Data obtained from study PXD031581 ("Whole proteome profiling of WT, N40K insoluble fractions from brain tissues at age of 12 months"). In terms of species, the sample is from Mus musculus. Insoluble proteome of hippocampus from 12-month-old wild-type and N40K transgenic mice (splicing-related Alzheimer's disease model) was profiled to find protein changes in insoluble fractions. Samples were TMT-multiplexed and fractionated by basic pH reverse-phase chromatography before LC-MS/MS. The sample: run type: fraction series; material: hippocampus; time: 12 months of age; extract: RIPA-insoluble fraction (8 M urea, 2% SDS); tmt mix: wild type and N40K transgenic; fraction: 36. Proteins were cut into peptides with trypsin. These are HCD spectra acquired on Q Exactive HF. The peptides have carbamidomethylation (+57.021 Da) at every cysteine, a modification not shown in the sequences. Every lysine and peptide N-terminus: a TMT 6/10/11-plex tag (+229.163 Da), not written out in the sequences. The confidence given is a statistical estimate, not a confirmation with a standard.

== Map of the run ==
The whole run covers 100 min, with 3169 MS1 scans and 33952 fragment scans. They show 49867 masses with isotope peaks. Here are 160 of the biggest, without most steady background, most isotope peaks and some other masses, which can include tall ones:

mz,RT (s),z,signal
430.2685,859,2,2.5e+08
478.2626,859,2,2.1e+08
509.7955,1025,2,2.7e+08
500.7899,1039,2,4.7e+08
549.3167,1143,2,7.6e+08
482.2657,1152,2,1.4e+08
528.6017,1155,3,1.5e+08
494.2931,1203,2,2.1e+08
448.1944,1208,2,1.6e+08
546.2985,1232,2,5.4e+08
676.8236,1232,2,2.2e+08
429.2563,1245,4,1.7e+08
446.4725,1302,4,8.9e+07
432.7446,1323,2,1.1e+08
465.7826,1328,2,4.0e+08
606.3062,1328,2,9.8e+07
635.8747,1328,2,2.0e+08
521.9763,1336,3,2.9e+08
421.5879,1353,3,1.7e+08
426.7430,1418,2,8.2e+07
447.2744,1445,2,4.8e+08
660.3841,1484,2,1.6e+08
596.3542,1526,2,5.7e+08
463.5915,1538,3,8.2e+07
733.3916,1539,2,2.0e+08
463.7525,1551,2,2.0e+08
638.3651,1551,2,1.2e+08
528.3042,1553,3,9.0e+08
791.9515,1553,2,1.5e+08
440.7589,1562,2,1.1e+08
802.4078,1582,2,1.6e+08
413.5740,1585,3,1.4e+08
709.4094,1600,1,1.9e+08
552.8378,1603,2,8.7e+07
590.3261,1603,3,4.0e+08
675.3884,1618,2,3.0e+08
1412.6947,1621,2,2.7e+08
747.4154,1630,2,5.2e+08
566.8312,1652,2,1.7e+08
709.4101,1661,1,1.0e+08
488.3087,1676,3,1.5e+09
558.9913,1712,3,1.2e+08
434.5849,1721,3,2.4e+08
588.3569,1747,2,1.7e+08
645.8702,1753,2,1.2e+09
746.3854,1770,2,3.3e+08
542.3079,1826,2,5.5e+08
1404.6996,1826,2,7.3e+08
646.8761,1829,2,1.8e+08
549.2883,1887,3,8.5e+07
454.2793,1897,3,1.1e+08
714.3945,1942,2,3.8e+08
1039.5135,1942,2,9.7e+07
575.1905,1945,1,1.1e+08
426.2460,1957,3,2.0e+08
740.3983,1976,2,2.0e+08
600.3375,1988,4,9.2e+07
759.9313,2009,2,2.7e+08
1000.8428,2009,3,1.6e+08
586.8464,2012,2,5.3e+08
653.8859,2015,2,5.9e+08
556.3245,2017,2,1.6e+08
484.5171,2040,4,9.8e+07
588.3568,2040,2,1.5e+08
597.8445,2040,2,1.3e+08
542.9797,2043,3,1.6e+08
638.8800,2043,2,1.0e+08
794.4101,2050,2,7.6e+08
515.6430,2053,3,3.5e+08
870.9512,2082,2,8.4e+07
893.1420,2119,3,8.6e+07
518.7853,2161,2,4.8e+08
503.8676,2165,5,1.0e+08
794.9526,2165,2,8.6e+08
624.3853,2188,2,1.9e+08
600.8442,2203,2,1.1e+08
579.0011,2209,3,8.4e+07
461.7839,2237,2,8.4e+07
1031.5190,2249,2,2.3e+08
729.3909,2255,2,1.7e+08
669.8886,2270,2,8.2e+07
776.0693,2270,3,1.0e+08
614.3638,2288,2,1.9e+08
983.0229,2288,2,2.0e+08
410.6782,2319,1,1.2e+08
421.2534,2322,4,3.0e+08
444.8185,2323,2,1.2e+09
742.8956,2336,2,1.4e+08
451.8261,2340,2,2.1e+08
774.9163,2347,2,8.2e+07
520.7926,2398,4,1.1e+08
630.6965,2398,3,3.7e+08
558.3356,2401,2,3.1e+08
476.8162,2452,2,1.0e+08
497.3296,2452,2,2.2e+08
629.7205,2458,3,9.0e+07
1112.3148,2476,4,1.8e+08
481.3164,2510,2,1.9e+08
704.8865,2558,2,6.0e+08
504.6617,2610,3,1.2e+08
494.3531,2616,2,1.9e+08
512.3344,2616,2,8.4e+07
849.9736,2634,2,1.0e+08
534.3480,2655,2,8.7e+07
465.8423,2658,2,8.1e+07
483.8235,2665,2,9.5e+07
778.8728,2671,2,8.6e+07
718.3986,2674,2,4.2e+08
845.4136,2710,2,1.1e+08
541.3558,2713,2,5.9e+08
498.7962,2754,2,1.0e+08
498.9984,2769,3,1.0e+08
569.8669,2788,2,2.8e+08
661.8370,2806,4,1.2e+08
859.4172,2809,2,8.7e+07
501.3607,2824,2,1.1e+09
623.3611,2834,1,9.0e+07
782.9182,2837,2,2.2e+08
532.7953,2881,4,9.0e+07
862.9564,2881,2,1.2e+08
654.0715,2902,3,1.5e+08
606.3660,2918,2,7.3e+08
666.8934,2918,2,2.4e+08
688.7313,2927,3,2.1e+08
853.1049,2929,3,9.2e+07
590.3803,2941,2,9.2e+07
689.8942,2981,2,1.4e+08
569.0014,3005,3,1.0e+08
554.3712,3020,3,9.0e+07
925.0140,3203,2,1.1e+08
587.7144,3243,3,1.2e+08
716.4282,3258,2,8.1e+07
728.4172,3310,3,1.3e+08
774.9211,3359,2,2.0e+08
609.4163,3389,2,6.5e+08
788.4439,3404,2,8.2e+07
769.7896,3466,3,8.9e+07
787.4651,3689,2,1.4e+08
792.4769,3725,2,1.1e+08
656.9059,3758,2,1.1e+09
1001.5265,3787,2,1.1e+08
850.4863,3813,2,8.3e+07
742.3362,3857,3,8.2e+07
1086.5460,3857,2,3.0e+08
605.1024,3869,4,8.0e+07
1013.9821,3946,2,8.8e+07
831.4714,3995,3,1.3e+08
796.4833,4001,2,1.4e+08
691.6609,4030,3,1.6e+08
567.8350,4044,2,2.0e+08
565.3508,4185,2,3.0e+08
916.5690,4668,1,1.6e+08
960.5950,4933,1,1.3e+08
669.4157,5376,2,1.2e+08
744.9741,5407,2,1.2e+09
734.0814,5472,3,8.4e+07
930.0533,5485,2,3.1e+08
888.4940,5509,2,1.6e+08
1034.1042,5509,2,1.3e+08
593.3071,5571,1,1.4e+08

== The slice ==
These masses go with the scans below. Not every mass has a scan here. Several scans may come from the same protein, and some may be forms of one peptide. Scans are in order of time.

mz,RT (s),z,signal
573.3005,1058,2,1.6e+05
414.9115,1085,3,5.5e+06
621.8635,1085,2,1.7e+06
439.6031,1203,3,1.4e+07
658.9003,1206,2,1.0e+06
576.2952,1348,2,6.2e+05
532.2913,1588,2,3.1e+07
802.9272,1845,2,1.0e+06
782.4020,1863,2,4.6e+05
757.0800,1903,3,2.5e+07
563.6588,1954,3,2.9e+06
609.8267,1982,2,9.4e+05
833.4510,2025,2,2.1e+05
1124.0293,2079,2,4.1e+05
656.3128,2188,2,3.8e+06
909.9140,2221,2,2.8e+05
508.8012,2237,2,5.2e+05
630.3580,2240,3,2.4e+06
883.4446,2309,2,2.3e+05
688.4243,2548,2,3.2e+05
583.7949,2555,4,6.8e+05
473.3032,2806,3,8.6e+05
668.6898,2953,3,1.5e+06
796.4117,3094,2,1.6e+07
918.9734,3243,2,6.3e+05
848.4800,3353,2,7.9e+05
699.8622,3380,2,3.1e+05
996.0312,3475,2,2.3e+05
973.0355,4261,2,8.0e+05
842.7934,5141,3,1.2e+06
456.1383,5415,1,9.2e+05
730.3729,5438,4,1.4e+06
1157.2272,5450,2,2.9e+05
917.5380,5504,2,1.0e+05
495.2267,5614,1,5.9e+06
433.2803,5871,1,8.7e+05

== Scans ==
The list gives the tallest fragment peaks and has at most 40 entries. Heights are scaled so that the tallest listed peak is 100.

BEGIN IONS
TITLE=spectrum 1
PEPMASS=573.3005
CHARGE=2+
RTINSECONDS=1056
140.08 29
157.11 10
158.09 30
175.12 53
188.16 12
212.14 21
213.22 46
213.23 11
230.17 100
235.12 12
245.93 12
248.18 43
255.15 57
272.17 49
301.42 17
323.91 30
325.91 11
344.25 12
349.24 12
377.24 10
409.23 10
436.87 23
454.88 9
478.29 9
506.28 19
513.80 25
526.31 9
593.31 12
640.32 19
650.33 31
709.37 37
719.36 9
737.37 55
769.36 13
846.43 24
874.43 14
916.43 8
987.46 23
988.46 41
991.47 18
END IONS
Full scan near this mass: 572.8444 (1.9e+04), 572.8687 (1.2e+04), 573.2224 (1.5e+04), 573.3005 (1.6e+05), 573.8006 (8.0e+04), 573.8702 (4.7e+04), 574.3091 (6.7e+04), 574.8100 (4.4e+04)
Explained peaks:
m/z 175.12: y1
m/z 272.17: y2
m/z 409.23: y3
m/z 640.32: y6
m/z 769.36: y7
m/z 377.24: b1
m/z 506.28: b2
m/z 593.31: b3
m/z 650.33: b4
m/z 737.37: b5
m/z 874.43: b6
m/z 157.11: y1-H2O
m/z 158.09: y1-NH3
m/z 255.15: y2-NH3
m/z 719.36: b5-H2O
m/z 349.24: a1
m/z 478.29: a2
m/z 709.37: a5
m/z 846.43: a6
m/z 235.12: internal HP
m/z 230.17: tag ion
Likeliest peptide: FESGSHPR [99%]

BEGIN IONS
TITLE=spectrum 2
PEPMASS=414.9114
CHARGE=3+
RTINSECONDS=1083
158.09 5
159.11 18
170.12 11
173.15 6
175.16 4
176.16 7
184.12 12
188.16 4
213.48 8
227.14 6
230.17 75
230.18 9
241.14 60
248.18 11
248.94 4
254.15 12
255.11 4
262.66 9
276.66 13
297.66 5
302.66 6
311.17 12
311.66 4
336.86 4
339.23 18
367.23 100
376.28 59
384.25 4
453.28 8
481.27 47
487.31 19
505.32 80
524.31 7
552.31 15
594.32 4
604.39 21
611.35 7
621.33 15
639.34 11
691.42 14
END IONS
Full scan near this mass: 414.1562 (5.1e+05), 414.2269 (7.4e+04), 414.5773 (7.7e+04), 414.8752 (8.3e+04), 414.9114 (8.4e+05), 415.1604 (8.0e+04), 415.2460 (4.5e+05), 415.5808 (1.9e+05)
Explained peaks:
m/z 376.28: y1
m/z 505.32: y2
m/z 604.39: y3
m/z 691.42: y4
m/z 367.23: b1
m/z 184.12: b1 2+
m/z 481.27: b2
m/z 241.14: b2 2+
m/z 552.31: b3
m/z 276.66: b3 2+
m/z 639.34: b4
m/z 487.31: y2-H2O
m/z 621.33: b4-H2O
m/z 311.17: b4-H2O 2+
m/z 311.66: b4-NH3 2+
m/z 339.23: a1
m/z 453.28: a2
m/z 524.31: a3
m/z 611.35: a4
m/z 230.17: tag ion
Likeliest peptide: HNASVEK [99%]

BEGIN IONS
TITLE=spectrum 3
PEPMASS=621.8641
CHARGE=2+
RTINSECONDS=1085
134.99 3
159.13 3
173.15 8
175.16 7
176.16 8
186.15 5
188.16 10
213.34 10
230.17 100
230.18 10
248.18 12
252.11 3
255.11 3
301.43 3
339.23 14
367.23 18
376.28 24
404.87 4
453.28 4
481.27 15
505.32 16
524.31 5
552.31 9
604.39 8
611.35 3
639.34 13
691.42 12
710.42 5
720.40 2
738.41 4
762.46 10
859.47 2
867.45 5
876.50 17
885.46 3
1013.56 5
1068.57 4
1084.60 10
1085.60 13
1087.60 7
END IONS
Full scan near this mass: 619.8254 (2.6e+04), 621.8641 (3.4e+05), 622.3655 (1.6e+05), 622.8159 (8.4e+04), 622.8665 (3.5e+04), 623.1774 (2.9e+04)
Same neutral mass as scan 2, in a different charge state and at about the same time. Recurring here: that scan's b1, b2, b3, b4, y1, y2, y3 and y4.
Explained peaks:
m/z 376.28: y1
m/z 505.32: y2
m/z 604.39: y3
m/z 691.42: y4
m/z 762.46: y5
m/z 876.50: y6
m/z 367.23: b1
m/z 481.27: b2
m/z 552.31: b3
m/z 639.34: b4
m/z 738.41: b5
m/z 867.45: b6
m/z 859.47: y6-NH3
m/z 720.40: b5-H2O
m/z 339.23: a1
m/z 453.28: a2
m/z 524.31: a3
m/z 611.35: a4
m/z 710.42: a5
m/z 230.17: tag ion
Likeliest peptide: HNASVEK [99%]

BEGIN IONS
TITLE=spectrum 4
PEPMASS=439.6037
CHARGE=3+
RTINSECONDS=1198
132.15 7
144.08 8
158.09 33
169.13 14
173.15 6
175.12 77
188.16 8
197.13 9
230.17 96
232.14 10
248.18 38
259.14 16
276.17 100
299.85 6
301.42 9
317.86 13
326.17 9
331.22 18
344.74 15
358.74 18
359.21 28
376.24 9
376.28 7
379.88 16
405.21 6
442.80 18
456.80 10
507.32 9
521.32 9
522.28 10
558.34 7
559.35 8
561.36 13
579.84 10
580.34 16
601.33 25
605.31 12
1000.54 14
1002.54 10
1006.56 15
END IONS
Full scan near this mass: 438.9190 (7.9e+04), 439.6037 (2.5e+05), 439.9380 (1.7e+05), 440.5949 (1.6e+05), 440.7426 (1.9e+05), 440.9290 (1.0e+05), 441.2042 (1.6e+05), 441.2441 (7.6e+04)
Explained peaks:
m/z 175.12: y1
m/z 276.17: y2
m/z 405.21: y3
m/z 601.33: y5
m/z 359.21: b1
m/z 358.74: b2 2+
m/z 456.80: b4 2+
m/z 521.32: b5 2+
m/z 158.09: y1-NH3
m/z 259.14: y2-NH3
m/z 331.22: a1
m/z 169.13: internal PV-CO
m/z 197.13: internal PV
m/z 326.17: internal PVE
m/z 230.17: tag ion
Likeliest peptide: EKPVETR [99%]

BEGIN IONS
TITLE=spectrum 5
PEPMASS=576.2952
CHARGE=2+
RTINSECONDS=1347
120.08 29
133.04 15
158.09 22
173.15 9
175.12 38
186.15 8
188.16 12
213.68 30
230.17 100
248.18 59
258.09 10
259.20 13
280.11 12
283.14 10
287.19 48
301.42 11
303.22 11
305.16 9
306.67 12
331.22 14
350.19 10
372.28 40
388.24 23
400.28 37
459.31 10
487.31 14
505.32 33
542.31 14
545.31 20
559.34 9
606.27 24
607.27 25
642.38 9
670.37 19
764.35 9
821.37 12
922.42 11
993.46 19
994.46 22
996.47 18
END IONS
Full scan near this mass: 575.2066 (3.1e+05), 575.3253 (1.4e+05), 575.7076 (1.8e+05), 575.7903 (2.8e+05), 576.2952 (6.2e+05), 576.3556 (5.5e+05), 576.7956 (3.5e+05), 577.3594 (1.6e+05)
Explained peaks:
m/z 175.12: y1
m/z 764.35: y6
m/z 821.37: y7
m/z 331.22: b1
m/z 388.24: b2
m/z 542.31: b4
m/z 670.37: b5
m/z 158.09: y1-NH3
m/z 305.16: y2-NH3
m/z 303.22: a1
m/z 642.38: a5
m/z 283.14: internal PGQ
m/z 120.08: Imm-F
m/z 133.04: Imm-C(cam)
m/z 230.17: tag ion
Likeliest peptide: TGPGQCFR [99%]

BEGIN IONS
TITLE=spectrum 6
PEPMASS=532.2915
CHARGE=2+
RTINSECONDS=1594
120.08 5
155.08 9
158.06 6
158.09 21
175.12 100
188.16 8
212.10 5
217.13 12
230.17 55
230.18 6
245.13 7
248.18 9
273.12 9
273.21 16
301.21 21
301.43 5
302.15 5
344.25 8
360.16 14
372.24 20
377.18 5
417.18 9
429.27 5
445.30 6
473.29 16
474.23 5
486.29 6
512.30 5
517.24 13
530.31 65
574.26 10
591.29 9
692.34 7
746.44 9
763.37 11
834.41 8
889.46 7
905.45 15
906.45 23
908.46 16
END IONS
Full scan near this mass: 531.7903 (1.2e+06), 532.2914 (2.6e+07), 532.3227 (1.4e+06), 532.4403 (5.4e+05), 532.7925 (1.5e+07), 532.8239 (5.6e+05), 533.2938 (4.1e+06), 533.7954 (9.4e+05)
Explained peaks:
m/z 175.12: y1
m/z 591.29: y5
m/z 692.34: y6
m/z 763.37: y7
m/z 301.21: b1
m/z 372.24: b2
m/z 473.29: b3
m/z 530.31: b4
m/z 889.46: b7
m/z 158.09: y1-NH3
m/z 273.12: y2-NH3
m/z 517.24: y4-NH3
m/z 574.26: y5-NH3
m/z 512.30: b4-H2O
m/z 273.21: a1
m/z 344.25: a2
m/z 445.30: a3
m/z 155.08: internal GP
m/z 217.13: internal PF-CO
m/z 245.13: internal PF
m/z 302.15: internal GPF
m/z 360.16: internal PFD
m/z 417.18: internal GPFD
m/z 120.08: Imm-F
m/z 230.17: tag ion
Likeliest peptide: AATGPFDR [99%]

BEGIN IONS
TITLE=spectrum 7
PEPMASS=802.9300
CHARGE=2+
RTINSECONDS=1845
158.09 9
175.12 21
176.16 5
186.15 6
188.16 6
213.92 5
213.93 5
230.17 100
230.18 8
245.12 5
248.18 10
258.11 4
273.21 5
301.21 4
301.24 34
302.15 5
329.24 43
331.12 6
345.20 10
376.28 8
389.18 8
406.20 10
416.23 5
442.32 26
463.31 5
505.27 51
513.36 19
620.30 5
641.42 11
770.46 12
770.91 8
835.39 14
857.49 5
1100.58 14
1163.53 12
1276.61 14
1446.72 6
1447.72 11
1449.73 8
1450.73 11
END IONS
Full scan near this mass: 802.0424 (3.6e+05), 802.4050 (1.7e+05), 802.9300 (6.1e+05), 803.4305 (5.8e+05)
Explained peaks:
m/z 175.12: y1
m/z 406.20: y4
m/z 505.27: y5
m/z 620.30: y6
m/z 835.39: y8
m/z 1163.53: y11
m/z 1276.61: y12
m/z 329.24: b1
m/z 442.32: b2
m/z 513.36: b3
m/z 641.42: b4
m/z 770.46: b5
m/z 857.49: b6
m/z 1100.58: b8
m/z 158.09: y1-NH3
m/z 245.12: y2-NH3
m/z 302.15: y3-NH3
m/z 389.18: y4-NH3
m/z 301.24: a1
m/z 258.11: internal QE
m/z 331.12: internal SQD
m/z 230.17: tag ion
Likeliest peptide: VLAQESQDVSGSR [99%]

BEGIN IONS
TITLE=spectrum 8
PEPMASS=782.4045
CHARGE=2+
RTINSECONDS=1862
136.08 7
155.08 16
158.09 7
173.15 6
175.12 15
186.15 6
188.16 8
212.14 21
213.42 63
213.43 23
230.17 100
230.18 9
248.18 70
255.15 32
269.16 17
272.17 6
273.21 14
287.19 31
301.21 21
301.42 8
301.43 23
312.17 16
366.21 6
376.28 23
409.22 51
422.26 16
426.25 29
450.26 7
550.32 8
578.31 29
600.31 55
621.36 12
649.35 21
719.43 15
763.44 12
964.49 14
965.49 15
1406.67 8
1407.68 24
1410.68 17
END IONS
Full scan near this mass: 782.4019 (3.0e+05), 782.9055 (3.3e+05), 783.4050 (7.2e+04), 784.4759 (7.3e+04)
Explained peaks:
m/z 175.12: y1
m/z 272.17: y2
m/z 426.25: y4
m/z 600.31: y6
m/z 287.19: b1
m/z 450.26: b2
m/z 578.31: b3
m/z 649.35: b4
m/z 964.49: b7
m/z 158.09: y1-NH3
m/z 255.15: y2-NH3
m/z 312.17: y3-NH3
m/z 409.22: y4-NH3
m/z 422.26: a2
m/z 550.32: a3
m/z 621.36: a4
m/z 136.08: Imm-Y
m/z 230.17: tag ion
m/z 965.49: b7 13C
Likeliest peptide: GYQALSDSSPGPR [99%]

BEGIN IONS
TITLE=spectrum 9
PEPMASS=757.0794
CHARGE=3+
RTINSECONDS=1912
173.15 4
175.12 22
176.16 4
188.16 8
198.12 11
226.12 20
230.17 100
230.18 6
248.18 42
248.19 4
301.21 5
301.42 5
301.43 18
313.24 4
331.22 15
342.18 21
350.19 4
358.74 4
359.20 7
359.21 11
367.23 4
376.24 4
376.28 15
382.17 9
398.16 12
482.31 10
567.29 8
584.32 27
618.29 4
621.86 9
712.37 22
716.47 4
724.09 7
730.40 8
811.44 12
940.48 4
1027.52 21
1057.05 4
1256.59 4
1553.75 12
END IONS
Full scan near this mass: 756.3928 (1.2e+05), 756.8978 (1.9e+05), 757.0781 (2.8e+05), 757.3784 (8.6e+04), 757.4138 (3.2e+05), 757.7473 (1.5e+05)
Explained peaks:
m/z 175.12: y1
m/z 359.20: y3
m/z 584.32: y5
m/z 712.37: y7
m/z 811.44: y8
m/z 940.48: y9
m/z 1027.52: y10
m/z 1256.59: y13
m/z 1553.75: y16
m/z 359.21: b1
m/z 716.47: b2
m/z 358.74: b2 2+
m/z 621.86: b8 2+
m/z 342.18: y3-NH3
m/z 567.29: y5-NH3
m/z 331.22: a1
m/z 226.12: internal GAP
m/z 230.17: tag ion
Likeliest peptide: EKPLSGGDSEVGAPQPSR [99%]

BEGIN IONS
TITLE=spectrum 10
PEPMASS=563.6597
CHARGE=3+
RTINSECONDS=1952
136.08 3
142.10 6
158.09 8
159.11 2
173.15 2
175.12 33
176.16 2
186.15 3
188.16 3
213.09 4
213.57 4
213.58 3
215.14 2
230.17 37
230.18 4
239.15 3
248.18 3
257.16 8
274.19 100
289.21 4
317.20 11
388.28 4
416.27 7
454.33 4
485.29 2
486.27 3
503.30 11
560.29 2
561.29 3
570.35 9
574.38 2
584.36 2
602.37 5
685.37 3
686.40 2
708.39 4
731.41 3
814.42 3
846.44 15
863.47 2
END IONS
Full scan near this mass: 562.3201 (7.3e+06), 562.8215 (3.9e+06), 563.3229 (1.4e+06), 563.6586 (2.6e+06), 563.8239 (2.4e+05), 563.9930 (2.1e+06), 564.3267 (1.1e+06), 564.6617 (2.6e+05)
Explained peaks:
m/z 175.12: y1
m/z 274.19: y2
m/z 486.27: y4
m/z 317.20: b1
m/z 416.27: b2
m/z 503.30: b3
m/z 602.37: b4
m/z 731.41: b5
m/z 846.44: b6
m/z 708.39: b9 2+
m/z 158.09: y1-NH3
m/z 257.16: y2-NH3
m/z 485.29: b3-H2O
m/z 584.36: b4-H2O
m/z 289.21: a1
m/z 388.28: a2
m/z 574.38: a4
m/z 213.09: internal PD
m/z 570.35: internal DKP
m/z 685.37: internal DKPD
m/z 230.17: tag ion
Likeliest peptide: SVSVEDKPDVR [99%]

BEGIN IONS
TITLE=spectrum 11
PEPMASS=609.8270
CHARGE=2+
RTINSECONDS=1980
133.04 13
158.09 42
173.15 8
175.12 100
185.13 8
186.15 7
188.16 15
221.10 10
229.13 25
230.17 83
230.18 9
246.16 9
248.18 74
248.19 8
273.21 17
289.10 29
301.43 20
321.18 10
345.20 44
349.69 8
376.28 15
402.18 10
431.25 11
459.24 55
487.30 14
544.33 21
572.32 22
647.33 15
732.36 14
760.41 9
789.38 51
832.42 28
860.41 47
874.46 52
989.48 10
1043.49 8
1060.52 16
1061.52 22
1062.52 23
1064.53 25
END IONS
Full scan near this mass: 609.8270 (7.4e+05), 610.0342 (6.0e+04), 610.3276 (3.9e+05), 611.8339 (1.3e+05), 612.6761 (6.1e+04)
Explained peaks:
m/z 175.12: y1
m/z 246.16: y2
m/z 487.30: y5
m/z 647.33: y6
m/z 760.41: y7
m/z 874.46: y8
m/z 345.20: b1
m/z 459.24: b2
m/z 572.32: b3
m/z 732.36: b4
m/z 789.38: b5
m/z 860.41: b6
m/z 158.09: y1-NH3
m/z 229.13: y2-NH3
m/z 431.25: a2
m/z 544.33: a3
m/z 832.42: a6
m/z 185.13: internal AL
m/z 289.10: internal CGA
m/z 402.18: internal ICGA
m/z 133.04: Imm-C(cam)
m/z 230.17: tag ion
Likeliest peptide: DNICGALAR [99%]

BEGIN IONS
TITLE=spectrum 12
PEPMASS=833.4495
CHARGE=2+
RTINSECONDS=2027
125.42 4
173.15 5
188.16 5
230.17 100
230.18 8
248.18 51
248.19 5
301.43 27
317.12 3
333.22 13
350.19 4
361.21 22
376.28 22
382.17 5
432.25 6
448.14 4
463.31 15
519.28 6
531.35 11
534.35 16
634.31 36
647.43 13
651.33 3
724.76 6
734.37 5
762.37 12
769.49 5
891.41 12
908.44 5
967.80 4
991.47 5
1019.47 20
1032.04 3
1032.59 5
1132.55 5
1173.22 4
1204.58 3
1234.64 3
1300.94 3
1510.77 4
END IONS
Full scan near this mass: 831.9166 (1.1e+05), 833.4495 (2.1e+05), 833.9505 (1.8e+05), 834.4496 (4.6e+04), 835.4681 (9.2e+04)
Explained peaks:
m/z 376.28: y1
m/z 463.31: y2
m/z 534.35: y3
m/z 647.43: y4
m/z 1032.59: y7
m/z 1234.64: y9
m/z 361.21: b1
m/z 432.25: b2
m/z 519.28: b3
m/z 634.31: b4
m/z 762.37: b5
m/z 891.41: b6
m/z 1019.47: b7
m/z 1132.55: b8
m/z 333.22: a1
m/z 734.37: a5
m/z 991.47: a7
m/z 230.17: tag ion
Likeliest peptide: MASDQEQLASK [99%]

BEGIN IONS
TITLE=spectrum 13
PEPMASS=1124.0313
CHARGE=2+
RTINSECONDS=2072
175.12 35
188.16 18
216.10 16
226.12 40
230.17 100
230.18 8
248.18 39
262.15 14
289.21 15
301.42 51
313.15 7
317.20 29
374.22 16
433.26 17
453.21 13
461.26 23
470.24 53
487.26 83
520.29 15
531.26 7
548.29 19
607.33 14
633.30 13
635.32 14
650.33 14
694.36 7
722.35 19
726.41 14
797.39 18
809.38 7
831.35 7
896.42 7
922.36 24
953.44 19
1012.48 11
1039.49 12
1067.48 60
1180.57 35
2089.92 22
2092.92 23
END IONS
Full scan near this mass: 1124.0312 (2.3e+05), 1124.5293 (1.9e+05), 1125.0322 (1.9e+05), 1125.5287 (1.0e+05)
Explained peaks:
m/z 175.12: y1
m/z 262.15: y2
m/z 487.26: y4
m/z 650.33: y5
m/z 797.39: y6
m/z 1012.48: y8
m/z 1180.57: y10
m/z 317.20: b1
m/z 374.22: b2
m/z 461.26: b3
m/z 548.29: b4
m/z 635.32: b5
m/z 722.35: b6
m/z 809.38: b7
m/z 896.42: b8
m/z 953.44: b9
m/z 1067.48: b10
m/z 470.24: y4-NH3
m/z 633.30: y5-NH3
m/z 289.21: a1
m/z 433.26: a3
m/z 520.29: a4
m/z 607.33: a5
m/z 694.36: a6
m/z 1039.49: a10
m/z 216.10: internal SQ
m/z 226.12: internal PQ
m/z 313.15: internal PQS
m/z 531.26: internal PASQF
m/z 230.17: tag ion
Likeliest peptide: SGSSSSSSGNPASQFYPQSR [99%]

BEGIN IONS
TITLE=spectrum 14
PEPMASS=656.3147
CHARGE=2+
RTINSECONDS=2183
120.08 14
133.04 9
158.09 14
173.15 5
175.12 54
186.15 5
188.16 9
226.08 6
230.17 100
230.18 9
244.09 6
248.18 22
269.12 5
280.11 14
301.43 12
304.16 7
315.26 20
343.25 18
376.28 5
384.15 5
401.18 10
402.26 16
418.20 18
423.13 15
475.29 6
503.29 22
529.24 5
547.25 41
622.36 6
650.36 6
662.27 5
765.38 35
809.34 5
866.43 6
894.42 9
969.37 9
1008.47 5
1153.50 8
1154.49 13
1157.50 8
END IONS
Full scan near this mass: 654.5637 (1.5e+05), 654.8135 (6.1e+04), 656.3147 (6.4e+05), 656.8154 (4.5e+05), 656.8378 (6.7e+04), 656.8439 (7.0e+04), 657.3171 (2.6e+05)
Explained peaks:
m/z 175.12: y1
m/z 304.16: y2
m/z 418.20: y3
m/z 547.25: y4
m/z 662.27: y5
m/z 809.34: y6
m/z 969.37: y7
m/z 343.25: b1
m/z 503.29: b2
m/z 650.36: b3
m/z 765.38: b4
m/z 894.42: b5
m/z 1008.47: b6
m/z 158.09: y1-NH3
m/z 401.18: y3-NH3
m/z 529.24: y4-H2O
m/z 315.26: a1
m/z 475.29: a2
m/z 622.36: a3
m/z 866.43: a5
m/z 226.08: internal EN-H2O
m/z 244.09: internal EN
m/z 423.13: internal CFD
m/z 120.08: Imm-F
m/z 133.04: Imm-C(cam)
m/z 230.17: tag ion
Likeliest peptide: ICFDENER [99%]

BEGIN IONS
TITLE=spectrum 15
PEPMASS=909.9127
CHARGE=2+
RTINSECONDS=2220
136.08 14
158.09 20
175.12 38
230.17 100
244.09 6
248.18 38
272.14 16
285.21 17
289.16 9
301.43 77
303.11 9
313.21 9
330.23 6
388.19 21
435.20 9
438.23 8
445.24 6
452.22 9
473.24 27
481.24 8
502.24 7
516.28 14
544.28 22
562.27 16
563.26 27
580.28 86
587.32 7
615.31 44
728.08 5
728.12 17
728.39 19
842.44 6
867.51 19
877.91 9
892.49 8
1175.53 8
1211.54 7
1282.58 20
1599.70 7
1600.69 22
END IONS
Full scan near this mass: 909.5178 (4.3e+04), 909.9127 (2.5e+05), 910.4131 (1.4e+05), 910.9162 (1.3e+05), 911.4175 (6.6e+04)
Explained peaks:
m/z 175.12: y1
m/z 289.16: y3
m/z 452.22: y4
m/z 580.28: y5
m/z 1211.54: y11
m/z 1282.58: y12
m/z 158.09: y1-NH3
m/z 272.14: y3-NH3
m/z 435.20: y4-NH3
m/z 563.26: y5-NH3
m/z 473.24: b2-CH4SO
m/z 544.28: b3-CH4SO
m/z 615.31: b4-CH4SO
m/z 728.39: b5-CH4SO
m/z 842.44: b6-CH4SO
m/z 1175.53: b9-CH4SO
m/z 877.91: precursor-CH4SO 2+
m/z 303.11: internal CAA
m/z 136.08: Imm-Y
m/z 230.17: tag ion
Likeliest peptide: M(ox)CAALNSMDQYGGR [90%]

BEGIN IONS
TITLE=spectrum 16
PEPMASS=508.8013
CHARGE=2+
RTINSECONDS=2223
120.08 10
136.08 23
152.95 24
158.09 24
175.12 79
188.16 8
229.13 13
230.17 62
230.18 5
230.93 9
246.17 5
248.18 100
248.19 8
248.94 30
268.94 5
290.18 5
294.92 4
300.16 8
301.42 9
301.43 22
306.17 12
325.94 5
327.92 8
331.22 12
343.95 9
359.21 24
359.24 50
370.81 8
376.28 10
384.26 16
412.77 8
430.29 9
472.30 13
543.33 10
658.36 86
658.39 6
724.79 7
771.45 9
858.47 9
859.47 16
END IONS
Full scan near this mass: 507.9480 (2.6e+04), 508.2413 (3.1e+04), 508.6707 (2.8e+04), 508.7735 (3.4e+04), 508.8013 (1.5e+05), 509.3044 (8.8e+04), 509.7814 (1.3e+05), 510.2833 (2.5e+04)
Explained peaks:
m/z 175.12: y1
m/z 359.24: y3
m/z 658.39: y6
m/z 359.21: b1
m/z 472.30: b2
m/z 543.33: b3
m/z 658.36: b4
m/z 771.45: b5
m/z 158.09: y1-NH3
m/z 229.13: y2-NH3
m/z 331.22: a1
m/z 300.16: internal LAD
m/z 230.17: tag ion
Likeliest peptide: ELADLAR [99%]

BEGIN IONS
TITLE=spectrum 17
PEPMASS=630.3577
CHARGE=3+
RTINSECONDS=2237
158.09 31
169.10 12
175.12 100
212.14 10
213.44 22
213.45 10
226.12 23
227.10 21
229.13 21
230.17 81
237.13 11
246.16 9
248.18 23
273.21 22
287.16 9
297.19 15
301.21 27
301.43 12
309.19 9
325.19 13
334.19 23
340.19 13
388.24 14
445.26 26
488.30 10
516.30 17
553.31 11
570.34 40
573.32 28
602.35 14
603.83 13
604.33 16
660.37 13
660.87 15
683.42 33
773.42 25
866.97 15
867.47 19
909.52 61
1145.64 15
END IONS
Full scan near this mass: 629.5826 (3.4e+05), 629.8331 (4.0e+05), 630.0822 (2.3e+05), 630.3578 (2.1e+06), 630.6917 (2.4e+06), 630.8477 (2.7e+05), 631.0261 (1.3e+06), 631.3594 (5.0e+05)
Explained peaks:
m/z 175.12: y1
m/z 246.16: y2
m/z 570.34: y6
m/z 683.42: y7
m/z 909.52: y9
m/z 301.21: b1
m/z 388.24: b2
m/z 445.26: b3
m/z 516.30: b4
m/z 573.32: b5
m/z 603.83: b11 2+
m/z 660.37: b12 2+
m/z 158.09: y1-NH3
m/z 229.13: y2-NH3
m/z 553.31: y6-NH3
m/z 1145.64: y11-NH3
m/z 273.21: a1
m/z 488.30: a4
m/z 169.10: internal PA
m/z 226.12: internal PAG
m/z 227.10: internal PE
m/z 325.19: internal PAGV
m/z 340.19: internal PEL
m/z 230.17: tag ion
m/z 604.33: b11 2+ 13C
m/z 660.87: b12 2+ 13C
Likeliest peptide: ASGAGGPPRPELPAGVAR [99%]

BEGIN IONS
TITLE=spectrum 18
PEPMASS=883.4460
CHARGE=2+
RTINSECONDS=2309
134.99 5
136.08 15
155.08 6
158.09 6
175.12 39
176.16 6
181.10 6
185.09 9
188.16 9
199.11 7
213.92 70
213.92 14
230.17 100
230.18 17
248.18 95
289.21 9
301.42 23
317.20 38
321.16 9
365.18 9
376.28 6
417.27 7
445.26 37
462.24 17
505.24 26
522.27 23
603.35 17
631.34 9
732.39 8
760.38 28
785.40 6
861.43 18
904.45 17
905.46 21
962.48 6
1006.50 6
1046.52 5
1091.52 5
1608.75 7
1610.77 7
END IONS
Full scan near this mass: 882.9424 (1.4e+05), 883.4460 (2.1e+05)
Explained peaks:
m/z 175.12: y1
m/z 522.27: y4
m/z 904.45: y8
m/z 317.20: b1
m/z 445.26: b2
m/z 631.34: b3
m/z 760.38: b4
m/z 861.43: b5
m/z 158.09: y1-NH3
m/z 321.16: y2-NH3
m/z 505.24: y4-NH3
m/z 289.21: a1
m/z 417.27: a2
m/z 603.35: a3
m/z 732.39: a4
m/z 136.08: Imm-Y
m/z 230.17: tag ion
m/z 905.46: y8 13C
Likeliest peptide: SQWETPSPTPSYR isolated at M+1 [99%]

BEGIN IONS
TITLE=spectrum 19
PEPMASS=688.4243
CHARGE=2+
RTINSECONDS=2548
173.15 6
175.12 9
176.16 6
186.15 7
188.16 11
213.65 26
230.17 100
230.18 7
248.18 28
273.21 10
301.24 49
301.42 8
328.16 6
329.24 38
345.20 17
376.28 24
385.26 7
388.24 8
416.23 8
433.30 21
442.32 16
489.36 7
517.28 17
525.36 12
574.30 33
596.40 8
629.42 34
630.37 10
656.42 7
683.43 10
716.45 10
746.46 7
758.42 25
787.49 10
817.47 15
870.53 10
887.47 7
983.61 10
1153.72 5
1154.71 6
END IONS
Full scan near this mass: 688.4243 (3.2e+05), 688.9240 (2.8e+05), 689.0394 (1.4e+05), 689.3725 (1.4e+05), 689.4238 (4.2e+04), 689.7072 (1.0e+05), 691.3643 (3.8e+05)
Explained peaks:
m/z 376.28: y1
m/z 433.30: y2
m/z 629.42: y4
m/z 716.45: y5
m/z 787.49: y6
m/z 329.24: b1
m/z 442.32: b2
m/z 870.53: y7-CH4SO
m/z 983.61: y8-CH4SO
m/z 525.36: b3-CH4SO
m/z 596.40: b4-CH4SO
m/z 683.43: b5-CH4SO
m/z 301.24: a1
m/z 656.42: precursor-CH4SO 2+
m/z 230.17: tag ion
Likeliest peptide: VLM(ox)ASPVGK [99%]
Probably mixed in: AASDIAM(ox)TELPPTHPIR, 3+, precursor 689.04. Ions: y1 175.12, y3 385.26, b4 574.30, b6 758.42, y7 817.47

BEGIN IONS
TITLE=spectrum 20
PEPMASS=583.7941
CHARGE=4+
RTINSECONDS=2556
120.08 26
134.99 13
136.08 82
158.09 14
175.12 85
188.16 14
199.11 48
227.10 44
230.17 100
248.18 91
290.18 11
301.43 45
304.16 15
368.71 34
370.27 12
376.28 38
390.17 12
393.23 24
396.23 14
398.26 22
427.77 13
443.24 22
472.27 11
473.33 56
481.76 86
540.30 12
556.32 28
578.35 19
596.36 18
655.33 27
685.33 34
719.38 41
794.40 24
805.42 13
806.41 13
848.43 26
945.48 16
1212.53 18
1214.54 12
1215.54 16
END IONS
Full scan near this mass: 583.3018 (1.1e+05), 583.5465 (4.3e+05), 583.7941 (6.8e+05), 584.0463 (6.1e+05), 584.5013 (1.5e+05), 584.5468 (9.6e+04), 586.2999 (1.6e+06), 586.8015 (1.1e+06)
Explained peaks:
m/z 175.12: y1
m/z 304.16: y2
m/z 368.71: y5 2+
m/z 481.76: y7 2+
m/z 393.23: b1
m/z 540.30: b2
m/z 655.33: b3
m/z 685.33: b9 2+
m/z 158.09: y1-NH3
m/z 443.24: y3-NH3
m/z 556.32: y4-NH3
m/z 719.38: y5-NH3
m/z 848.43: y6-NH3
m/z 945.48: y7-NH3
m/z 794.40: b4-NH3
m/z 199.11: internal PE-CO
m/z 227.10: internal PE
m/z 390.17: internal PEY
m/z 120.08: Imm-F
m/z 136.08: Imm-Y
m/z 230.17: tag ion
Likeliest peptide: YFDRINESDPEYLRER isolated at M+1 [85%]; or something else [15%]

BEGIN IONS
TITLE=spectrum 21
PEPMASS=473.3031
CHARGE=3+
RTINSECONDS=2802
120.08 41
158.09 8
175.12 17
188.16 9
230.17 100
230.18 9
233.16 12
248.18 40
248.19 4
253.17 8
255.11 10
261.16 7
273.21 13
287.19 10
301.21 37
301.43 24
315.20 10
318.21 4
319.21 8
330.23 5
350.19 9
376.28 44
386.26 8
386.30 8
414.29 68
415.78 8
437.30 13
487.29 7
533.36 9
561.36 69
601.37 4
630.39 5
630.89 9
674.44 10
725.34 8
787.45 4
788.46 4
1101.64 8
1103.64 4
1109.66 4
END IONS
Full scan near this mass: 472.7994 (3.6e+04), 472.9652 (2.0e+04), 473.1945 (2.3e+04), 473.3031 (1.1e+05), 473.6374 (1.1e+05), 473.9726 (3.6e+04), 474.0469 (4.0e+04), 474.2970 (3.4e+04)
Explained peaks:
m/z 376.28: y1
m/z 301.21: b1
m/z 414.29: b2
m/z 561.36: b3
m/z 674.44: b4
m/z 415.78: b5 2+
m/z 273.21: a1
m/z 386.30: a2
m/z 533.36: a3
m/z 233.16: internal LF-CO
m/z 261.16: internal LF
m/z 120.08: Imm-F
m/z 230.17: tag ion
Likeliest peptide: ALFLRDPK [85%]; or something else [15%]

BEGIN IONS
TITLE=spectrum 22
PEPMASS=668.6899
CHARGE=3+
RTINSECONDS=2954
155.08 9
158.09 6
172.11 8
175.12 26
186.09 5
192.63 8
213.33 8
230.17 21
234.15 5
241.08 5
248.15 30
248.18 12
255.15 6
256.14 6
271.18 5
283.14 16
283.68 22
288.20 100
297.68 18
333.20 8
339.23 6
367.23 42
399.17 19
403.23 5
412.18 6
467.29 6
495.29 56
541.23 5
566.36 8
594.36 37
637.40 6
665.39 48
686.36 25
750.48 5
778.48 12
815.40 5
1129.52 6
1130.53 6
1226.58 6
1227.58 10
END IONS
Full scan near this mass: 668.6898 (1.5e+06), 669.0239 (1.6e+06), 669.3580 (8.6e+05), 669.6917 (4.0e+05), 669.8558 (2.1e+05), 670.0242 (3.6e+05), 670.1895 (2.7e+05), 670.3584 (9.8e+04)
Explained peaks:
m/z 175.12: y1
m/z 288.20: y2
m/z 403.23: y3
m/z 686.36: y5
m/z 815.40: y6
m/z 1129.52: y9
m/z 1226.58: y10
m/z 367.23: b1
m/z 495.29: b2
m/z 248.15: b2 2+
m/z 594.36: b3
m/z 297.68: b3 2+
m/z 665.39: b4
m/z 333.20: b4 2+
m/z 778.48: b5
m/z 158.09: y1-NH3
m/z 271.18: y2-NH3
m/z 339.23: a1
m/z 467.29: a2
m/z 566.36: a3
m/z 637.40: a4
m/z 750.48: a5
m/z 155.08: internal PG
m/z 186.09: internal GQ
m/z 283.14: internal PGQ
m/z 399.17: internal PWD
m/z 412.18: internal PGQE
m/z 541.23: internal PGQEE
m/z 230.17: tag ion
m/z 1130.53: y9 13C
Likeliest peptide: HQVALPGQEEPWDIR [99%]

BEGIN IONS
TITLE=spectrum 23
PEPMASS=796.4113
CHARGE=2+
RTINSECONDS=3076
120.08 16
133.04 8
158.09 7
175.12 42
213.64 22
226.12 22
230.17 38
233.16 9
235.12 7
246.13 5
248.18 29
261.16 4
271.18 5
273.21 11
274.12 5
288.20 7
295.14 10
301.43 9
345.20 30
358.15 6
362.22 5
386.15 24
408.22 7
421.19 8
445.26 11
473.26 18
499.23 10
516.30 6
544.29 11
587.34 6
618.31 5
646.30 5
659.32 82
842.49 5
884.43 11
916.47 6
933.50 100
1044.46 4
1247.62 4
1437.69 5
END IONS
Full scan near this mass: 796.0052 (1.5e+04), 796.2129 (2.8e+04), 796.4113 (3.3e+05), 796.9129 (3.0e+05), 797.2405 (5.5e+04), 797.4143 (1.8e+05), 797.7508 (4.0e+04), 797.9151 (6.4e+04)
Explained peaks:
m/z 175.12: y1
m/z 288.20: y2
m/z 933.50: y7
m/z 1247.62: y10
m/z 345.20: b1
m/z 473.26: b2
m/z 544.29: b3
m/z 659.32: b4
m/z 884.43: b6
m/z 1044.46: b7
m/z 158.09: y1-NH3
m/z 271.18: y2-NH3
m/z 916.47: y7-NH3
m/z 445.26: a2
m/z 516.30: a3
m/z 226.12: internal PQ
m/z 233.16: internal LF-CO
m/z 246.13: internal CL-CO
m/z 261.16: internal LF
m/z 274.12: internal CL
m/z 386.15: internal PQC
m/z 421.19: internal CLF
m/z 499.23: internal PQCL
m/z 646.30: internal PQCLF
m/z 120.08: Imm-F
m/z 133.04: Imm-C(cam)
m/z 230.17: tag ion
Likeliest peptide: DQADPQCLFLR [99%]

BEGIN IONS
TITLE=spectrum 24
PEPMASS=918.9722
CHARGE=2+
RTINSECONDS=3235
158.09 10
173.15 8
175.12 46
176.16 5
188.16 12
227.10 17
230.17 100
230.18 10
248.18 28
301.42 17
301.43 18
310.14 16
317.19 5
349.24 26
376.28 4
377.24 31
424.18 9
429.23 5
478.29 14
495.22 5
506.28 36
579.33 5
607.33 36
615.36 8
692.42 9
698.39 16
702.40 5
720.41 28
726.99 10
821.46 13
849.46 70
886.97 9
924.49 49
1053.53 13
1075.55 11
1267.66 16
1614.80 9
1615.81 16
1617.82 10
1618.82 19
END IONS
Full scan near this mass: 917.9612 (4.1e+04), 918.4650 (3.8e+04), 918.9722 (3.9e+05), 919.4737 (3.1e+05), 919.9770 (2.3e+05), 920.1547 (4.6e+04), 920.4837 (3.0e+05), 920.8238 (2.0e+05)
Explained peaks:
m/z 175.12: y1
m/z 317.19: y3
m/z 615.36: y6
m/z 377.24: b1
m/z 506.28: b2
m/z 607.33: b3
m/z 720.41: b4
m/z 849.46: b5
m/z 1075.55: b7
m/z 158.09: y1-NH3
m/z 698.39: y7-CH4SO
m/z 924.49: y9-CH4SO
m/z 1053.53: y10-CH4SO
m/z 1267.66: y12-CH4SO
m/z 702.40: b4-H2O
m/z 349.24: a1
m/z 478.29: a2
m/z 579.33: a3
m/z 692.42: a4
m/z 821.46: a5
m/z 886.97: precursor-CH4SO 2+
m/z 227.10: internal EP
m/z 230.17: tag ion
Likeliest peptide: FETLEPEM(ox)NALAAR [99%]

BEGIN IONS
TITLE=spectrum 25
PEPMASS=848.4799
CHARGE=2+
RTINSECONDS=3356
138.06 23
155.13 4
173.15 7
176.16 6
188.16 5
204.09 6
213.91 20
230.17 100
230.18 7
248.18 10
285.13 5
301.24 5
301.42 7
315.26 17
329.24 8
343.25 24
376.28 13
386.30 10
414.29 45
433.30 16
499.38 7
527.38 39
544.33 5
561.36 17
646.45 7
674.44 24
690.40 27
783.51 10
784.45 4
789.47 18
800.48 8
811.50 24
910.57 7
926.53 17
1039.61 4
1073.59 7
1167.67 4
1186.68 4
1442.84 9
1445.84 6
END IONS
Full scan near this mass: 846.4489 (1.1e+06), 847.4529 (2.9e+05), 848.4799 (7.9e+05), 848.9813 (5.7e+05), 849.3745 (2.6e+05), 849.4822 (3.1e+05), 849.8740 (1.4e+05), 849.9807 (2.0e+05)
Explained peaks: none made
Likeliest peptide: unassigned

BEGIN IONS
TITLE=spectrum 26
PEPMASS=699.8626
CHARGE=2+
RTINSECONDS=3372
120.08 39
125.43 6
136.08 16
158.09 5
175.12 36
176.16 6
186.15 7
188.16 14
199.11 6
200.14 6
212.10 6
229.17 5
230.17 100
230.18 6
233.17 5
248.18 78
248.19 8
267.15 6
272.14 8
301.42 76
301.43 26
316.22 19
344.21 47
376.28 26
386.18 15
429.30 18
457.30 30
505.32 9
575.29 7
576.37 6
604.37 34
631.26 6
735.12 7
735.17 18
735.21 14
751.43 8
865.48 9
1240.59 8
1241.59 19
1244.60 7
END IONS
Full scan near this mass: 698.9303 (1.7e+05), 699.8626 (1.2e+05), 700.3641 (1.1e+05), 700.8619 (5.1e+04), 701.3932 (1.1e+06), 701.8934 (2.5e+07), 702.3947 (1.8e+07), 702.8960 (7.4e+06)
Explained peaks:
m/z 175.12: y1
m/z 344.21: b1
m/z 457.30: b2
m/z 604.37: b3
m/z 751.43: b4
m/z 865.48: b5
m/z 158.09: y1-NH3
m/z 272.14: y2-NH3
m/z 386.18: y3-NH3
m/z 631.26: y5-NH3
m/z 316.22: a1
m/z 429.30: a2
m/z 576.37: a3
m/z 120.08: Imm-F
m/z 230.17: tag ion
Likeliest peptide: NLFFNMNNR [99%]

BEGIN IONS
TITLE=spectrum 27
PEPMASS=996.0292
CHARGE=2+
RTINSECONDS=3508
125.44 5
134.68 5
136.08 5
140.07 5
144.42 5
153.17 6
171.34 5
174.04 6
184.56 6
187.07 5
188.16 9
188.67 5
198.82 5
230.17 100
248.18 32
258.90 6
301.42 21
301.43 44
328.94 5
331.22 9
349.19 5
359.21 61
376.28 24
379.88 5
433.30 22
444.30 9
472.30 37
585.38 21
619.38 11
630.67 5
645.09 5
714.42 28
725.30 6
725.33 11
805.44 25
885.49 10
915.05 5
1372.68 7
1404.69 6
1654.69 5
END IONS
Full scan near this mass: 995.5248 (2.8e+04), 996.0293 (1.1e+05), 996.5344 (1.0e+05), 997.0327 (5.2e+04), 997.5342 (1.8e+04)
Explained peaks:
m/z 376.28: y1
m/z 433.30: y2
m/z 619.38: y3
m/z 805.44: y5
m/z 359.21: b1
m/z 472.30: b2
m/z 585.38: b3
m/z 714.42: b4
m/z 885.49: b6
m/z 1372.68: b11
m/z 331.22: a1
m/z 444.30: a2
m/z 187.07: internal GE
m/z 230.17: tag ion
Likeliest peptide: ELLENGVSDGEWGK [99%]

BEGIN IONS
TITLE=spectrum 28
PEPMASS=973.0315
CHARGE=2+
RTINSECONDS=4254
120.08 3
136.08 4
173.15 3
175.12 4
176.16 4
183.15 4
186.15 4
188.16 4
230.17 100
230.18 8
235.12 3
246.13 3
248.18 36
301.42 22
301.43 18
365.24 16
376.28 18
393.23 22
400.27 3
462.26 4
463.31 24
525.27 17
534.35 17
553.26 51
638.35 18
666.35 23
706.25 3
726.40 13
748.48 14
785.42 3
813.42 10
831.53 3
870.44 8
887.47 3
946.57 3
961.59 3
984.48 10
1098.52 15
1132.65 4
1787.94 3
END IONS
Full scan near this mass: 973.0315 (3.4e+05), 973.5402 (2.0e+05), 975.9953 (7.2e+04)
Explained peaks:
m/z 376.28: y1
m/z 463.31: y2
m/z 534.35: y3
m/z 748.48: y5
m/z 961.59: y7
m/z 1132.65: y9
m/z 393.23: b1
m/z 553.26: b2
m/z 666.35: b3
m/z 813.42: b4
m/z 870.44: b5
m/z 984.48: b6
m/z 1098.52: b7
m/z 365.24: a1
m/z 525.27: a2
m/z 638.35: a3
m/z 785.42: a4
m/z 120.08: Imm-F
m/z 136.08: Imm-Y
m/z 230.17: tag ion
Likeliest peptide: YCLFGNNVTLASK [90%]

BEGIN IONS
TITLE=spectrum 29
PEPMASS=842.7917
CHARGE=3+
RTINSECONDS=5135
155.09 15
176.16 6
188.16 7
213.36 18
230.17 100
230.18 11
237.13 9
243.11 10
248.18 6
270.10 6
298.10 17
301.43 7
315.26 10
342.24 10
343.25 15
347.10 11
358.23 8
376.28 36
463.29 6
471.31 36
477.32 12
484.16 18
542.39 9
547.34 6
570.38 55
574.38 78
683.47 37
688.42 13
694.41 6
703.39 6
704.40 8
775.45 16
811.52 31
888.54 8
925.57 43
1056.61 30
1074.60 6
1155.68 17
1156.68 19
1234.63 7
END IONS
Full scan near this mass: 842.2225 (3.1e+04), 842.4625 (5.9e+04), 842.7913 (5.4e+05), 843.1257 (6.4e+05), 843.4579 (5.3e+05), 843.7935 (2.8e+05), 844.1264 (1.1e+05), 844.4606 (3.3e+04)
Explained peaks:
m/z 376.28: y1
m/z 477.32: y2
m/z 574.38: y3
m/z 688.42: y4
m/z 775.45: y5
m/z 888.54: y6
m/z 1074.60: y8
m/z 1234.63: y9
m/z 343.25: b1
m/z 471.31: b2
m/z 570.38: b3
m/z 683.47: b4
m/z 811.52: b5
m/z 925.57: b6
m/z 1056.61: b7
m/z 1155.68: b8
m/z 315.26: a1
m/z 542.39: a3
m/z 237.13: internal VH
m/z 243.11: internal QN
m/z 270.10: internal HC-CO
m/z 298.10: internal HC
m/z 347.10: internal CAD
m/z 484.16: internal HCAD
m/z 230.17: tag ion
m/z 1156.68: b8 13C
Likeliest peptide: IQVLQNMVHCADLSNPTK [99%]

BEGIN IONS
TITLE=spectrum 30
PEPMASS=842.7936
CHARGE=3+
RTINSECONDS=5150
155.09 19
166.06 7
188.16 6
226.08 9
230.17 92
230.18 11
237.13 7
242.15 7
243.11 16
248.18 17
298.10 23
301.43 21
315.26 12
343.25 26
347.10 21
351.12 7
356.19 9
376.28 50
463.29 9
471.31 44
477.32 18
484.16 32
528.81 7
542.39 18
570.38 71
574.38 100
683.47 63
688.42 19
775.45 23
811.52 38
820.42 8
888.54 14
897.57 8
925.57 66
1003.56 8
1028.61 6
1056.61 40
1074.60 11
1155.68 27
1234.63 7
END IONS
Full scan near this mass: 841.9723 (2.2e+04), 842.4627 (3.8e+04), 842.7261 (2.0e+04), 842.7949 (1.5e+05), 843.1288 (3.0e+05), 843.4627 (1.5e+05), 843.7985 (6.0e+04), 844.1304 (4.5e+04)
Same precursor as scan 29 and at about the same time. Recurring here: that scan's y1, y2, y3, y4, y5, y6, y8 and y9.
Explained peaks:
m/z 376.28: y1
m/z 477.32: y2
m/z 574.38: y3
m/z 688.42: y4
m/z 775.45: y5
m/z 888.54: y6
m/z 1003.56: y7
m/z 1074.60: y8
m/z 1234.63: y9
m/z 343.25: b1
m/z 471.31: b2
m/z 570.38: b3
m/z 683.47: b4
m/z 811.52: b5
m/z 925.57: b6
m/z 1056.61: b7
m/z 1155.68: b8
m/z 315.26: a1
m/z 542.39: a3
m/z 897.57: a6
m/z 1028.61: a7
m/z 237.13: internal VH
m/z 242.15: internal LQ
m/z 243.11: internal QN
m/z 298.10: internal HC
m/z 347.10: internal CAD
m/z 356.19: internal LQN
m/z 484.16: internal HCAD
m/z 230.17: tag ion
Likeliest peptide: IQVLQNMVHCADLSNPTK [99%]

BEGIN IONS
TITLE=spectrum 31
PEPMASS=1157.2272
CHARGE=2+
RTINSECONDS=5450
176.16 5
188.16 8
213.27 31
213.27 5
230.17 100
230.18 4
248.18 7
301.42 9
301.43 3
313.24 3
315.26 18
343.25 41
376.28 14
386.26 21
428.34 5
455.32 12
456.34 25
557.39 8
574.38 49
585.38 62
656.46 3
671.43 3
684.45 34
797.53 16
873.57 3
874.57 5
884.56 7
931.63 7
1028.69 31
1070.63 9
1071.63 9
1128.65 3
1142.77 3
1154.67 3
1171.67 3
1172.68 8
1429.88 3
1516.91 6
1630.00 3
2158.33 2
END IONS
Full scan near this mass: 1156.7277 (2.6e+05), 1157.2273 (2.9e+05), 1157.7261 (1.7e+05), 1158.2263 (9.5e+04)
Explained peaks:
m/z 376.28: y1
m/z 574.38: y3
m/z 931.63: y4
m/z 1028.69: y5
m/z 343.25: b1
m/z 456.34: b2
m/z 585.38: b3
m/z 684.45: b4
m/z 797.53: b5
m/z 884.56: b6
m/z 1070.63: b8
m/z 1171.67: b9
m/z 315.26: a1
m/z 428.34: a2
m/z 557.39: a3
m/z 656.46: a4
m/z 455.32: internal PK
m/z 230.17: tag ion
m/z 1071.63: b8 13C
m/z 1172.68: b9 13C
Likeliest peptide: LLEVLSGETLPKPTK isolated at M+1 [99%]

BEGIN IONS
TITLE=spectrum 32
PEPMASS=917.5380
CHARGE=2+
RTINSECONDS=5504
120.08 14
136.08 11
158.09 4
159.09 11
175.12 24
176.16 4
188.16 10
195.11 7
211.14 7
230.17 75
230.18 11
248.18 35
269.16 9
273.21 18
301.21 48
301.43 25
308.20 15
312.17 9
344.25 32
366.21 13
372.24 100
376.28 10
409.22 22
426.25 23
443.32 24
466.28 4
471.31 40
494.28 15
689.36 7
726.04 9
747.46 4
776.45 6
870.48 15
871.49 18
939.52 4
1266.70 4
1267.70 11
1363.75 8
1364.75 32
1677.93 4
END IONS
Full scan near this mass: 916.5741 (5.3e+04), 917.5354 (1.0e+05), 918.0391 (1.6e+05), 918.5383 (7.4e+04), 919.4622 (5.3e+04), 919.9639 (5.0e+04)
Explained peaks:
m/z 175.12: y1
m/z 426.25: y4
m/z 870.48: y8
m/z 1266.70: y11
m/z 1363.75: y12
m/z 301.21: b1
m/z 372.24: b2
m/z 471.31: b3
m/z 158.09: y1-NH3
m/z 312.17: y3-NH3
m/z 409.22: y4-NH3
m/z 273.21: a1
m/z 344.25: a2
m/z 443.32: a3
m/z 195.11: internal PP
m/z 211.14: internal PL
m/z 308.20: internal PPL
m/z 494.28: internal PPLW
m/z 136.08: Imm-Y
m/z 159.09: Imm-W
m/z 230.17: tag ion
Likeliest peptide: AAVPPLWPALYPPGR [99%]

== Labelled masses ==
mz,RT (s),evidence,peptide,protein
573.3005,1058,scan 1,FESGSHPR,Gucy1a2
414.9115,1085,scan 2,HNASVEK,Pde4d
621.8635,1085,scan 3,HNASVEK,Pde4d
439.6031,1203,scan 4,EKPVETR,Tmod2
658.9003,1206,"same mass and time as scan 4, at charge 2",EKPVETR,Tmod2
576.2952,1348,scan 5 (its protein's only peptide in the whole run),TGPGQCFR,Dhx38 (rests on one peptide)
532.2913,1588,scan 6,AATGPFDR,Tmod2
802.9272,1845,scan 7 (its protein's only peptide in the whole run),VLAQESQDVSGSR,Cdkn1b (rests on one peptide)
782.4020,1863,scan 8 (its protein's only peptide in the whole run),GYQALSDSSPGPR,Sema4b (rests on one peptide)
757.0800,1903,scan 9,EKPLSGGDSEVGAPQPSR,Bsn
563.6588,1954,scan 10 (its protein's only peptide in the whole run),SVSVEDKPDVR,Ston2 (rests on one peptide)
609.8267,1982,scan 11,DNICGALAR,Ipo4
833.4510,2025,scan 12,MASDQEQLASK,Tnrc18
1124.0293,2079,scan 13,SGSSSSSSGNPASQFYPQSR,Kif3b
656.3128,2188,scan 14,ICFDENER,Gucy1a2
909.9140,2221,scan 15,M(ox)CAALNSMDQYGGR,Bsn
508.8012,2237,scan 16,ELADLAR,Tnrc18
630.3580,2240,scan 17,ASGAGGPPRPELPAGVAR,Bsn
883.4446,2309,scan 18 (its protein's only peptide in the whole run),SQWETPSPTPSYR isolated at M+1,Dhx38 (rests on one peptide)
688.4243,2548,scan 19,VLM(ox)ASPVGK,Ipo4
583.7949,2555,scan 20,YFDRINESDPEYLRER isolated at M+1,Add3
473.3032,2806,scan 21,ALFLRDPK,Tbc1d5
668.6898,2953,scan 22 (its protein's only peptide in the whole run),HQVALPGQEEPWDIR,Urm1 (rests on one peptide)
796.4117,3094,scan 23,DQADPQCLFLR,Sptbn2
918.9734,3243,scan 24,FETLEPEM(ox)NALAAR,Sptbn2
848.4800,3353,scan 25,unknown,-
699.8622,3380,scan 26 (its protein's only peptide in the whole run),NLFFNMNNR,Snx10 (rests on one peptide)
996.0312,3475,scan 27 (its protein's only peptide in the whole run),ELLENGVSDGEWGK,Sh2d3c (rests on one peptide)
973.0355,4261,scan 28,YCLFGNNVTLASK,Gucy1a2
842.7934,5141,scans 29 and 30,IQVLQNMVHCADLSNPTK,Pde4d
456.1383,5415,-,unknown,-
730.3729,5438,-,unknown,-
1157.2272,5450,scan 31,LLEVLSGETLPKPTK isolated at M+1,Sptbn2
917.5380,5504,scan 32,AAVPPLWPALYPPGR,Tnrc18
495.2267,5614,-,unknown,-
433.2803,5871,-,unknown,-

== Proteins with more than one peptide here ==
- Scans 1, 14 and 28: 3 peptides of Guanylate cyclase soluble subunit alpha-2 (Gucy1a2, F8VQK3). These scans cover residues 178-185 and 632-652 of its 730 residues.
- Scans 2, 3, 29 and 30: 2 peptides of 3',5'-cyclic-AMP phosphodiesterase 4D (Pde4d, Q01063). These scans cover residues 548-565 and 602-608 of its 747 residues.
- Scans 4 and 6: 2 peptides of Tropomodulin-2 (Tmod2, Q9JKK7). These scans cover residues 59-66 and 102-108 of its 351 residues.
- Scans 5 and 18: 2 peptides of Pre-mRNA-splicing factor ATP-dependent RNA helicase PRP16 (Dhx38, Q80X98). These scans cover residues 229-241 and 861-868 of its 1228 residues.
- Scans 9, 15 and 17: 3 peptides of Protein bassoon (Bsn, O88737). These scans cover residues 1456-1473, 2106-2119 and 2294-2311 of its 3942 residues.
- Scans 11 and 19: 2 peptides of Importin-4 (Ipo4, Q8VI75). These scans cover residues 960-977 of its 1082 residues.
- Scans 12, 16 and 32: 3 peptides of Trinucleotide repeat-containing gene 18 protein (Tnrc18, Q80WC3). These scans cover residues 683-689, 803-817 and 1548-1558 of its 2878 residues.
- Scans 23, 24 and 31: 3 peptides of Spectrin beta chain (Sptbn2, Q68FG2). These scans cover residues 94-108, 894-907 and 1134-1144 of its 2388 residues.